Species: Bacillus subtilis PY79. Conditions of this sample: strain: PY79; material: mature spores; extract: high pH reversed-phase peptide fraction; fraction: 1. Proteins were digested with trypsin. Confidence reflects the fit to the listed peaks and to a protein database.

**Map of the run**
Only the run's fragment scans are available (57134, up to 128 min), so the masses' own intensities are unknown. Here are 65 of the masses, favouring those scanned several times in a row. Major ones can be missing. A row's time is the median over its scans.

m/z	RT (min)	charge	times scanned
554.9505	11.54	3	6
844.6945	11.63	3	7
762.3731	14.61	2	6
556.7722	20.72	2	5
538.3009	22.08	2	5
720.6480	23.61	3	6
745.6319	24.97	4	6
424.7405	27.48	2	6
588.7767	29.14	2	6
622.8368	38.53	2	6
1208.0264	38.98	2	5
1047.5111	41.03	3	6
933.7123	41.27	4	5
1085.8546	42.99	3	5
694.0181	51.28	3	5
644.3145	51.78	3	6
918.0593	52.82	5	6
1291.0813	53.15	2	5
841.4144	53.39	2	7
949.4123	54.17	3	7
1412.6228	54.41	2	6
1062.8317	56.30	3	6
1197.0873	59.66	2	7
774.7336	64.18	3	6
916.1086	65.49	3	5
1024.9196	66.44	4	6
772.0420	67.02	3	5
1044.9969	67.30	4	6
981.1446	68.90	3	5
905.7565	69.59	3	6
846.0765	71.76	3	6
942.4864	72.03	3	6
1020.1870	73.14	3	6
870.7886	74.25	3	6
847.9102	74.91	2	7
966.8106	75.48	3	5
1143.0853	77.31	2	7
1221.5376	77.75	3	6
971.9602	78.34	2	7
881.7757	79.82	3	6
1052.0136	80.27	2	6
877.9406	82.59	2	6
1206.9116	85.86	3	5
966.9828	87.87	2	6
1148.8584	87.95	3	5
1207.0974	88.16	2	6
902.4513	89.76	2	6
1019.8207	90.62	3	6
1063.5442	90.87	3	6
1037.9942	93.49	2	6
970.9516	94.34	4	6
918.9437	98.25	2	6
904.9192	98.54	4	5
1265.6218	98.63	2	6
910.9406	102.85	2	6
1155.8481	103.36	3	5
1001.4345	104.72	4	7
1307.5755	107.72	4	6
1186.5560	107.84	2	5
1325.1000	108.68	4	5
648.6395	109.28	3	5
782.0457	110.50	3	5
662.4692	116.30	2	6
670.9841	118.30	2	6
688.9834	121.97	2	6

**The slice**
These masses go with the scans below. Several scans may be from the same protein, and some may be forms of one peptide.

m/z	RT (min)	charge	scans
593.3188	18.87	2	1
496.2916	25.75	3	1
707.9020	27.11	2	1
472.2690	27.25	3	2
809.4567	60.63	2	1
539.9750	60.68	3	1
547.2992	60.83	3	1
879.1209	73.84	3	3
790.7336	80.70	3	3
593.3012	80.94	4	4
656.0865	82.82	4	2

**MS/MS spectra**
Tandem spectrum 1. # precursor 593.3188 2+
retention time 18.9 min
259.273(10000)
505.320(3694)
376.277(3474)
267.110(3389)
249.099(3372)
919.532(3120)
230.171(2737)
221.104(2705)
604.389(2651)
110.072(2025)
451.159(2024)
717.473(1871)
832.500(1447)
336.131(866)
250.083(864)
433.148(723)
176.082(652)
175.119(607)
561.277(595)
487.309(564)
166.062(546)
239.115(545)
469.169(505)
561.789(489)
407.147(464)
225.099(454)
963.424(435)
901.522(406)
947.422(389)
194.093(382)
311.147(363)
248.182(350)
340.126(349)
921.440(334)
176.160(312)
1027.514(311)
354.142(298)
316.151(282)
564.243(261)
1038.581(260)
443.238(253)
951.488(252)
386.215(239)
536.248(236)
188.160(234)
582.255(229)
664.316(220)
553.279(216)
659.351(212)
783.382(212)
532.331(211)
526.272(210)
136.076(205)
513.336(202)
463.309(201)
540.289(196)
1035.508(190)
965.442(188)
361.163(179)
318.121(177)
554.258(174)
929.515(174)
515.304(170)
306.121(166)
Candidate sequences: {"EHSDLVEK[TMT6plex]": "almost certain"}
Source protein: Iron-sulfur cluster assembly protein SufD (sufD, O32165)
Fragment annotation:
  110.072 imm H
  225.099 int HS
  230.171 whole tag
  239.115 a2
  249.099 b2-H2O
  267.110 b2
  316.151 int SDL
  336.131 b3-H2O
  340.126 int HSD
  354.142 b3
  376.277 y1
  451.159 b4-H2O
  469.169 b4
  487.309 y2-H2O
  505.320 y2
  554.258 a5
  564.243 b5-H2O
  582.255 b5
  604.389 y3
  717.473 y4
  832.500 y5
  901.522 y6-H2O
  919.532 y6
  1038.581 y7-H2O

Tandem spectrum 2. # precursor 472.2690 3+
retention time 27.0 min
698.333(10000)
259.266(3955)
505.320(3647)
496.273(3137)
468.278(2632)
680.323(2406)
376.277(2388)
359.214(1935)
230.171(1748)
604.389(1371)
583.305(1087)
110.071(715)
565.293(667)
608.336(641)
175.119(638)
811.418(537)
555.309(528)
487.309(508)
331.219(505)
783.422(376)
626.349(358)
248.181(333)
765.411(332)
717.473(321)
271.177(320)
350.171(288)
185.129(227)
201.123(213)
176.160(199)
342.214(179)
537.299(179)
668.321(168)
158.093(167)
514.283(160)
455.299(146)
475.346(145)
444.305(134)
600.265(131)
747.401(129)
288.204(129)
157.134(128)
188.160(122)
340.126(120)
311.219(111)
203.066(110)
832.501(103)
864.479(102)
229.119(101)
Relative to scan 1, this peptide measures about 229.16 Da heavier. Shared peaks include that scan's y1, y2, y3, y4 and y5. Moved by the same mass: that scan's b2 to 496.273, b3 to 583.305, b4 to 698.333, b5 to 811.418.
Candidate sequences: {"[TMT6plex]-EHSDLVEK[TMT6plex]": "almost certain"}
Source protein: Iron-sulfur cluster assembly protein SufD (sufD, O32165)
Fragment annotation:
  110.071 imm H
  201.123 int DL-CO
  203.066 int SD
  229.119 int DL
  230.171 whole tag
  331.219 a1
  340.126 int HSD
  359.214 b1
  376.277 y1
  468.278 a2
  487.309 y2-H2O
  496.273 b2
  505.320 y2
  555.309 a3
  565.293 b3-H2O
  583.305 b3
  604.389 y3
  680.323 b4-H2O
  698.333 b4
  717.473 y4
  783.422 a5
  811.418 b5
  832.501 y5

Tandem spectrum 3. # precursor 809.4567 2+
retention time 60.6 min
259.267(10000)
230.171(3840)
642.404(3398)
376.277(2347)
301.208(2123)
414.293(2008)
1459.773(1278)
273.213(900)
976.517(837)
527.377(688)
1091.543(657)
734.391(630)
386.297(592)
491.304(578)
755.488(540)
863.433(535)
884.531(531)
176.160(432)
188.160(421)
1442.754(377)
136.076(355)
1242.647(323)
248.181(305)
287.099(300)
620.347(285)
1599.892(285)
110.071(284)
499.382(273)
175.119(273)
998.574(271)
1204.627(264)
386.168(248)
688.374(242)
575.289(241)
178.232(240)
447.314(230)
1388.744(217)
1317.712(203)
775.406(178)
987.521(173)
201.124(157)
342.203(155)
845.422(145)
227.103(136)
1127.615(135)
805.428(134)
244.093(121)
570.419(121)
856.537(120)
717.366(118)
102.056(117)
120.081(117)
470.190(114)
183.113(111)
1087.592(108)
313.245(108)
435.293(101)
Candidate sequences: {"[TMT6plex]-ALIDIENEDK[TMT6plex]": "almost certain"}
Source protein: Iron-sulfur cluster assembly protein SufD (sufD, O32165)
Fragment annotation:
  102.056 imm E
  230.171 whole tag
  244.093 int EN
  273.213 a1
  301.208 b1
  342.203 int LID
  376.277 y1
  386.297 a2
  414.293 b2
  491.304 y2
  499.382 a3
  527.377 b3
  620.347 y3
  642.404 b4
  717.366 y4-NH3
  734.391 y4
  755.488 b5
  845.422 y5-H2O
  856.537 a6
  863.433 y5
  884.531 b6
  976.517 y6
  998.574 b7
  1091.543 y7
  1127.615 b8
  1204.627 y8
  1242.647 b9
  1317.712 y9
Looks chimeric with: [TMT6plex]-SEELIGEVVQER (2+, m/z 808.94): y1 175.119, b3 575.289, b4 688.374, b7 987.521, b11 1442.754

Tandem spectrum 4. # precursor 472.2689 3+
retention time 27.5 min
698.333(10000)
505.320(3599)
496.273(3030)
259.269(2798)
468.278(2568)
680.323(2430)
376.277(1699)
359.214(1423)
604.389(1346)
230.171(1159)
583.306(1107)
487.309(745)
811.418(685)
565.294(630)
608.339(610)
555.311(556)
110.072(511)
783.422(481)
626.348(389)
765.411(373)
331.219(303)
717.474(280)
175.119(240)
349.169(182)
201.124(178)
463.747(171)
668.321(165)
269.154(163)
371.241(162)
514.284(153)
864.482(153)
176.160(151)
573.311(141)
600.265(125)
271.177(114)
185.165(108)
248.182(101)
The same precursor as scan 2. Recurring here: scan 2's b2, b3, b4, b5, y1, y2, y3 and y4.
Candidate sequences: {"[TMT6plex]-EHSDLVEK[TMT6plex]": "almost certain"}
Source protein: Iron-sulfur cluster assembly protein SufD (sufD, O32165)
Fragment annotation:
  110.072 imm H
  230.171 whole tag
  331.219 a1
  359.214 b1
  376.277 y1
  468.278 a2
  487.309 y2-H2O
  496.273 b2
  505.320 y2
  555.311 a3
  565.294 b3-H2O
  583.306 b3
  604.389 y3
  680.323 b4-H2O
  698.333 b4
  717.474 y4
  783.422 a5
  811.418 b5

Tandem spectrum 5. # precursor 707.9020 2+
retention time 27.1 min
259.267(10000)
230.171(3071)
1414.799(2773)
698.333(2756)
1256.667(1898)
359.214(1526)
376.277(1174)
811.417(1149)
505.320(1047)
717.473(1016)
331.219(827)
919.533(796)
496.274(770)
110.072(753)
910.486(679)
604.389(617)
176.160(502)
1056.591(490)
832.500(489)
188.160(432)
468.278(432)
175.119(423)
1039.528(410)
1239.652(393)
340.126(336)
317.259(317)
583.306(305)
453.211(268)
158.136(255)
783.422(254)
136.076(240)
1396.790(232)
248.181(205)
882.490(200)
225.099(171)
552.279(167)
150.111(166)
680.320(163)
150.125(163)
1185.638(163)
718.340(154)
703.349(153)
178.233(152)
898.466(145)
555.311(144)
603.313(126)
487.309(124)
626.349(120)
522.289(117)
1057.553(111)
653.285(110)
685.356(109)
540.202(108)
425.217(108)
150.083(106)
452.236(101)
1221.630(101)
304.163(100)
Same neutral mass as scan 2, at another charge and at about the same time. The peaks in common include scan 2's b3, b4, b5, y1, y2, y3, y4 and y5.
Candidate sequences: {"[TMT6plex]-EHSDLVEK[TMT6plex]": "almost certain"}
Source protein: Iron-sulfur cluster assembly protein SufD (sufD, O32165)
Fragment annotation:
  110.072 imm H
  230.171 whole tag
  331.219 a1
  340.126 int HSD
  359.214 b1
  376.277 y1
  453.211 int HSDL
  468.278 a2
  487.309 y2-H2O
  496.274 b2
  505.320 y2
  555.311 a3
  583.306 b3
  604.389 y3
  680.320 b4-H2O
  698.333 b4
  717.473 y4
  783.422 a5
  811.417 b5
  832.500 y5
  882.490 a6
  910.486 b6
  919.533 y6
  1039.528 b7
  1056.591 y7
  1414.799 precursor

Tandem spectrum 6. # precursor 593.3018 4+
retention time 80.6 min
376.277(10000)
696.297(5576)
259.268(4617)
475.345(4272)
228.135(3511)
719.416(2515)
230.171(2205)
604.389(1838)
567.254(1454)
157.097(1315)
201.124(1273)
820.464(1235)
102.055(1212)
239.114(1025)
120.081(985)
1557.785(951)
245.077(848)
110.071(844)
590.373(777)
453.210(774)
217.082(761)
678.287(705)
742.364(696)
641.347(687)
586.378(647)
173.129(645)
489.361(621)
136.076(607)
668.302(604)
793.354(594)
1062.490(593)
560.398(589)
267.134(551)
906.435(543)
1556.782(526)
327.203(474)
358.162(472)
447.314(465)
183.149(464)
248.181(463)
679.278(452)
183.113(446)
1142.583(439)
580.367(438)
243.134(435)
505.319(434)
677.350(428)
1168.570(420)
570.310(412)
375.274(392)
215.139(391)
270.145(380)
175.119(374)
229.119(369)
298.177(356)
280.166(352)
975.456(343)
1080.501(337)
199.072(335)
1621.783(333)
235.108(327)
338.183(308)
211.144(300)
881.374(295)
Candidate sequences: {"HTVDNEPLSSLEDLTDEVK[TMT6plex]": "almost certain"}
Source protein: Iron-sulfur cluster assembly protein SufD (sufD, O32165)
Fragment annotation:
  102.055 imm E
  110.071 imm H
  173.129 int TV-CO
  183.113 int TV-H2O
  183.149 int PL-CO
  199.072 int TD-H2O
  201.124 int TV
  211.144 int PL
  215.139 int LT
  217.082 int TD
  229.119 int DL
  230.171 whole tag
  239.114 b2
  243.134 int LE
  245.077 int ED
  280.166 int PLS-H2O
  298.177 int PLS
  338.183 b3
  358.162 int LED
  376.277 y1
  453.210 b4
  475.345 y2
  567.254 b5
  586.378 y3-H2O
  604.389 y3
  668.302 a6
  678.287 b6-H2O
  696.297 b6
  719.416 y4
  793.354 b7
  820.464 y5
  906.435 b8
  975.456 b9-H2O
  1062.490 b10-H2O
  1080.501 b10

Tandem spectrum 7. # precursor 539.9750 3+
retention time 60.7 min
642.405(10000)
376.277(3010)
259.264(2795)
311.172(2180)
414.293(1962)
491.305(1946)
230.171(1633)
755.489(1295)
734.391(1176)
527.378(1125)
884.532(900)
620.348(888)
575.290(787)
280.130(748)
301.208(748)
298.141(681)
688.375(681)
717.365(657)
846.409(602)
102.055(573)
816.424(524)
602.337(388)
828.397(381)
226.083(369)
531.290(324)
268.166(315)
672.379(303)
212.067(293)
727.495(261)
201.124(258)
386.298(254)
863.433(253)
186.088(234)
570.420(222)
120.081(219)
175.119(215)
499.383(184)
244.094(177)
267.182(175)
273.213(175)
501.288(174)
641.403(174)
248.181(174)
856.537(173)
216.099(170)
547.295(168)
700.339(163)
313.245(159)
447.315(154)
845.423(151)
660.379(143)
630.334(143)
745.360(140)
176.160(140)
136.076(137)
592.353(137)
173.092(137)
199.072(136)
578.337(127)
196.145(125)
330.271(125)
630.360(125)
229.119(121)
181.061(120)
The same neutral mass as scan 3, at another charge and at about the same time. Recurring here: scan 3's b4, b5, b6, y1, y2, y3, y4 and y5.
Candidate sequences: {"[TMT6plex]-ALIDIENEDK[TMT6plex]": "almost certain"}
Source protein: Iron-sulfur cluster assembly protein SufD (sufD, O32165)
Fragment annotation:
  102.055 imm E
  201.124 int ID-CO
  216.099 int EN-CO
  226.083 int EN-H2O
  229.119 int ID
  230.171 whole tag
  244.094 int EN
  273.213 a1
  301.208 b1
  376.277 y1
  386.298 a2
  414.293 b2
  491.305 y2
  499.383 a3
  527.378 b3
  602.337 y3-H2O
  620.348 y3
  642.405 b4
  717.365 y4-NH3
  727.495 a5
  734.391 y4
  755.489 b5
  845.423 y5-H2O
  846.409 y5-NH3
  856.537 a6
  863.433 y5
  884.532 b6
Looks chimeric with: [TMT6plex]-SEELIGEVVQER (3+, m/z 539.63): y1 175.119, y4 531.290, b3 575.290, y5 630.360, b4 688.375, y7 816.424

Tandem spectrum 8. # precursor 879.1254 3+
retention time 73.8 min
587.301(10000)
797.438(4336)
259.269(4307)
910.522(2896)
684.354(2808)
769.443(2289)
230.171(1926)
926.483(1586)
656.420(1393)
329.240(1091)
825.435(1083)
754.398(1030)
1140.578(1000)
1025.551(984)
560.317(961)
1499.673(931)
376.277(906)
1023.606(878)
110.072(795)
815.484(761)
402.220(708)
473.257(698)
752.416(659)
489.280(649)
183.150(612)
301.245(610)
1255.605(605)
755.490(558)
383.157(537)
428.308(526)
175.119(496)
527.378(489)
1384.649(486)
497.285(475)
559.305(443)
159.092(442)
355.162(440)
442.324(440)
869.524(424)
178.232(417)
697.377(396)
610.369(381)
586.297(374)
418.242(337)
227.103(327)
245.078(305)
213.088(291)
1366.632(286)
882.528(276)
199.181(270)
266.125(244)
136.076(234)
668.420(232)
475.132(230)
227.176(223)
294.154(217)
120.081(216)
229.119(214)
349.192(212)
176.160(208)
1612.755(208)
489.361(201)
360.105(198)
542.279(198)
Candidate sequences: {"[TMT6plex]-GDANPILLIDEDDVTAGHAASVGR": "almost certain"}
Source protein: Iron-sulfur cluster assembly protein SufD (sufD, O32165)
Fragment annotation:
  110.072 imm H
  175.119 y1
  199.181 int IL-CO
  227.176 int IL
  229.119 int ID
  230.171 whole tag
  245.078 int DE
  266.125 int AGH
  349.192 y7++
  360.105 int DED
  402.220 b2
  418.242 y4
  473.257 b3
  475.132 int DEDD
  489.280 y5
  559.305 a4
  560.317 y6
  587.301 b4
  684.354 b5
  697.377 y7
  754.398 y8
  769.443 a6
  797.438 b6
  825.435 y9
  882.528 a7
  910.522 b7
  926.483 y10
  1023.606 b8
  1025.551 y11
  1140.578 y12
  1255.605 y13
  1366.632 y14-H2O
  1384.649 y14
  1499.673 y15
  1612.755 y16

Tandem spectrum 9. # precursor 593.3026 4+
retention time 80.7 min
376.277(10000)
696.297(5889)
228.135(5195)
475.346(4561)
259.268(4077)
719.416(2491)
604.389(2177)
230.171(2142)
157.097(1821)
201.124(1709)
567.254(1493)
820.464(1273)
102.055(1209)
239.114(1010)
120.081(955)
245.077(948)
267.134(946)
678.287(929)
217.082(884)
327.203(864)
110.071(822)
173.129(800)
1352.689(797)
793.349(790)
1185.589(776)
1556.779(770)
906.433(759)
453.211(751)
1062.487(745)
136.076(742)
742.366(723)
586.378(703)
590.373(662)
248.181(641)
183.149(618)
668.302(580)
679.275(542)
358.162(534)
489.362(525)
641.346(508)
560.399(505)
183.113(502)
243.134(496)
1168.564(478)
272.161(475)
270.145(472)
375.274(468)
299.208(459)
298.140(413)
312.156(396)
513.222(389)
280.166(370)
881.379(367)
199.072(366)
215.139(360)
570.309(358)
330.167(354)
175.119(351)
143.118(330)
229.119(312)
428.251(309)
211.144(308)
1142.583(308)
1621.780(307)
Same precursor as scan 6 and at about the same time. Shared peaks include scan 6's b6, b7, b8, y1, y2, y3, y4 and y5.
Candidate sequences: {"HTVDNEPLSSLEDLTDEVK[TMT6plex]": "almost certain"}
Source protein: Iron-sulfur cluster assembly protein SufD (sufD, O32165)
Fragment annotation:
  102.055 imm E
  110.071 imm H
  173.129 int TV-CO
  183.113 int TV-H2O
  183.149 int PL-CO
  199.072 int TD-H2O
  201.124 int TV
  211.144 int PL
  215.139 int LT
  217.082 int TD
  229.119 int DL
  230.171 whole tag
  239.114 b2
  243.134 int LE
  245.077 int ED
  312.156 int SLE-H2O
  330.167 int SLE
  358.162 int LED
  376.277 y1
  453.211 b4
  475.346 y2
  567.254 b5
  586.378 y3-H2O
  604.389 y3
  668.302 a6
  678.287 b6-H2O
  679.275 b6-NH3
  696.297 b6
  719.416 y4
  793.349 b7
  820.464 y5
  906.433 b8
  1062.487 b10-H2O

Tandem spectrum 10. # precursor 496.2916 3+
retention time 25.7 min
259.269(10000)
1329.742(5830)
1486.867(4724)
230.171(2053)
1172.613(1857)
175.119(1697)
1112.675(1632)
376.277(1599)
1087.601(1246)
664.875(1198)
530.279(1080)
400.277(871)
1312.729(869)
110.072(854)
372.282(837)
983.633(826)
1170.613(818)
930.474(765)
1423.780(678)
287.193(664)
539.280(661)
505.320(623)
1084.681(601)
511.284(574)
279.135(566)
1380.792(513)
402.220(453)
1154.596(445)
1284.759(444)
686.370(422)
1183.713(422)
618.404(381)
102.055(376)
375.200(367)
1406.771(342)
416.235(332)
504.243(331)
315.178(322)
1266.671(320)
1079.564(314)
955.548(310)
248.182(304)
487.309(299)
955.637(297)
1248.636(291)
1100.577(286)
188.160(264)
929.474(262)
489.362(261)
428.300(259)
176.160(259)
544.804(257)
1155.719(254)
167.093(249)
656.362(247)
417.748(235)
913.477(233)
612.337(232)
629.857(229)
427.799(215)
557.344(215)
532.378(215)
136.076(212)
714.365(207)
Candidate sequences: {"[TMT6plex]-GIPK[TMT6plex]EEAER": "almost certain"}
Source protein: Iron-sulfur cluster assembly protein SufD (sufD, O32165)
Fragment annotation:
  102.055 imm E
  175.119 y1
  230.171 whole tag
  287.193 b1
  372.282 a2
  375.200 y3
  400.277 b2
  427.799 b4++
  504.243 y4
  955.637 a5
  983.633 b5
  1084.681 a6
  1087.601 y7
  1112.675 b6
  1155.719 a7
  1183.713 b7
  1486.867 precursor

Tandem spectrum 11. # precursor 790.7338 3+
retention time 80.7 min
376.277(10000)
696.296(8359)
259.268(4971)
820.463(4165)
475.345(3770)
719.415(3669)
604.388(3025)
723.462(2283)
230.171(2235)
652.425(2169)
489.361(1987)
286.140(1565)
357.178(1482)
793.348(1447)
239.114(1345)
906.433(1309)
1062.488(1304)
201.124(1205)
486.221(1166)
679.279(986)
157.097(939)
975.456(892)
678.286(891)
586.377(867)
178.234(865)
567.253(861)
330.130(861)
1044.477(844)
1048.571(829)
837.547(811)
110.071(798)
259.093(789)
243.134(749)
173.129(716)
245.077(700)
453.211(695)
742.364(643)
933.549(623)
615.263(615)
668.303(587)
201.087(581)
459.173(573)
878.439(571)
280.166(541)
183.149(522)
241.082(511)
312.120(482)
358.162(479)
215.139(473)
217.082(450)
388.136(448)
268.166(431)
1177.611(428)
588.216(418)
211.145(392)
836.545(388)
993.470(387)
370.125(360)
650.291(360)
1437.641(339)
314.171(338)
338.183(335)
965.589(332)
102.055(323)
Same neutral mass as scan 6, in a different charge state and at about the same time. The peaks in common include scan 6's b6, b7, b8, y1, y2, y3, y4 and y5.
Candidate sequences: {"HTVDNEPLSSLEDLTDEVK[TMT6plex]": "almost certain"}
Source protein: Iron-sulfur cluster assembly protein SufD (sufD, O32165)
Fragment annotation:
  102.055 imm E
  110.071 imm H
  173.129 int TV-CO
  183.149 int PL-CO
  201.124 int TV
  211.145 int PL
  215.139 int LT
  217.082 int TD
  230.171 whole tag
  239.114 b2
  243.134 int LE
  245.077 int ED
  338.183 b3
  358.162 int LED
  376.277 y1
  453.211 b4
  475.345 y2
  567.253 b5
  586.377 y3-H2O
  604.388 y3
  668.303 a6
  678.286 b6-H2O
  696.296 b6
  719.415 y4
  793.348 b7
  820.463 y5
  878.439 a8
  906.433 b8
  933.549 y6
  975.456 b9-H2O
  993.470 b9
  1048.571 y7
  1062.488 b10-H2O
  1177.611 y8
  1437.641 b13

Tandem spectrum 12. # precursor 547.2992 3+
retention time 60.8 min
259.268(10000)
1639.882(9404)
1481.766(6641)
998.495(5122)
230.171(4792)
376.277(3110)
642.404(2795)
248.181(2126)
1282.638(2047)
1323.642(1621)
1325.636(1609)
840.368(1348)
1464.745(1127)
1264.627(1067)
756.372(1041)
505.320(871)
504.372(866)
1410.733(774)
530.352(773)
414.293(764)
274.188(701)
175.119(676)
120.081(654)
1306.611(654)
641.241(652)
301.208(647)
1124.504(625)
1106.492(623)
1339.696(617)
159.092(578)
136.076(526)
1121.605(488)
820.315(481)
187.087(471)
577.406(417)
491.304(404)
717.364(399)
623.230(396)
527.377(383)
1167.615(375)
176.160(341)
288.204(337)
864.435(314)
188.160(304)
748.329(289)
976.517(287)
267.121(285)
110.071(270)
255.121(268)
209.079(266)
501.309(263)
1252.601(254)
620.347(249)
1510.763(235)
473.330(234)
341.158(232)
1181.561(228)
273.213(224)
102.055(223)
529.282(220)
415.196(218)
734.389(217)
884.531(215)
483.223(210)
Against scan 7, this peptide measures about 21.97 Da heavier. Shared peaks include scan 7's b1, b2, b3, b4, y1, y2, y3 and y4.
Candidate sequences: {"[TMT6plex]-ALIDIENEDK[TMT6plex] and a sodium ion in place of a proton (+21.982 Da), position not fixed by the fragments": "highly likely"}
Source protein: Iron-sulfur cluster assembly protein SufD (sufD, O32165)
Fragment annotation:
  102.055 imm E
  230.171 whole tag
  273.213 a1
  301.208 b1
  376.277 y1
  414.293 b2
  491.304 y2
  527.377 b3
  620.347 y3
  642.404 b4
  717.364 y4-NH3
  734.389 y4
  998.495 y6
  1264.627 b9
  1339.696 y9

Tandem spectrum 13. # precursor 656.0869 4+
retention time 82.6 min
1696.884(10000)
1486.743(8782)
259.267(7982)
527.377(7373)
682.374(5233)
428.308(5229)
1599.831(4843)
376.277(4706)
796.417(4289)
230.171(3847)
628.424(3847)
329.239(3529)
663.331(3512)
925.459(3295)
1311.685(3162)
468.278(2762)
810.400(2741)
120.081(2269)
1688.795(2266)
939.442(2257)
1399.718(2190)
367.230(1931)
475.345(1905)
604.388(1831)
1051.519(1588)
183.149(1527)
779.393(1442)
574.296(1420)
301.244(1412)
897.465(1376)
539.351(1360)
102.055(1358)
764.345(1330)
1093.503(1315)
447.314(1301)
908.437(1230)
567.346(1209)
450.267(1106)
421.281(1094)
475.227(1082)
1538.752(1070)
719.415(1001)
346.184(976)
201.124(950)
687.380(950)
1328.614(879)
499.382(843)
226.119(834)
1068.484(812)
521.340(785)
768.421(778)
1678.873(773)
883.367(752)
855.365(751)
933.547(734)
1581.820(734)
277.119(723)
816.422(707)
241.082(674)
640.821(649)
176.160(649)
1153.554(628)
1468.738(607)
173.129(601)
Compared with scan 9, the neutral mass is about 251.14 Da heavier. The peaks in common include scan 9's y1, y2, y3 and y4.
Candidate sequences: {"[TMT6plex]-HTVDNEPLSSLEDLTDEVK[TMT6plex] plus a sodium ion in place of a proton (+21.982 Da), site not determined": "highly likely"}
Source protein: Iron-sulfur cluster assembly protein SufD (sufD, O32165)
Fragment annotation:
  102.055 imm E
  173.129 int TV-CO
  201.124 int TV
  230.171 whole tag
  367.230 b1
  376.277 y1
  450.267 b2-H2O
  468.278 b2
  475.345 y2
  539.351 a3
  567.346 b3
  604.388 y3
  682.374 b4
  719.415 y4
  768.421 a5
  779.393 b5-NH3
  796.417 b5
  897.465 a6
  908.437 b6-NH3
  925.459 b6
  933.547 y6
  1399.718 y10
  1468.738 y11-H2O
  1486.743 y11
  1581.820 y12-H2O
  1599.831 y12
  1678.873 y13-H2O
  1688.795 b13
  1696.884 y13

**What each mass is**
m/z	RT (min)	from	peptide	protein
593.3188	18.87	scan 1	EHSDLVEK[TMT6plex]	sufD
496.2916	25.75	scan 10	[TMT6plex]-GIPK[TMT6plex]EEAER	sufD
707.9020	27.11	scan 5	[TMT6plex]-EHSDLVEK[TMT6plex]	sufD
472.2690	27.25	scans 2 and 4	[TMT6plex]-EHSDLVEK[TMT6plex]	sufD
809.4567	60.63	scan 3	[TMT6plex]-ALIDIENEDK[TMT6plex]	sufD
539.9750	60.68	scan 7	[TMT6plex]-ALIDIENEDK[TMT6plex]	sufD
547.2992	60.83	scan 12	[TMT6plex]-ALIDIENEDK[TMT6plex] + a sodium ion in place of a proton (+21.982 Da) (site open)	sufD
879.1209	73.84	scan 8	[TMT6plex]-GDANPILLIDEDDVTAGHAASVGR	sufD
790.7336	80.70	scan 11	HTVDNEPLSSLEDLTDEVK[TMT6plex]	sufD
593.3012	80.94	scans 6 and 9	HTVDNEPLSSLEDLTDEVK[TMT6plex]	sufD
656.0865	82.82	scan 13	[TMT6plex]-HTVDNEPLSSLEDLTDEVK[TMT6plex] plus a sodium ion in place of a proton (+21.982 Da), site not determined	sufD

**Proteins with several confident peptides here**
- Scans 1, 2, 3, 4, 5, 6, 7, 8, 9, 10, 11, 12 and 13: 5 peptides of Iron-sulfur cluster assembly protein SufD (sufD, O32165). These scans cover residues 62-90, 125-132, 361-384 and 397-405 of its 437 residues.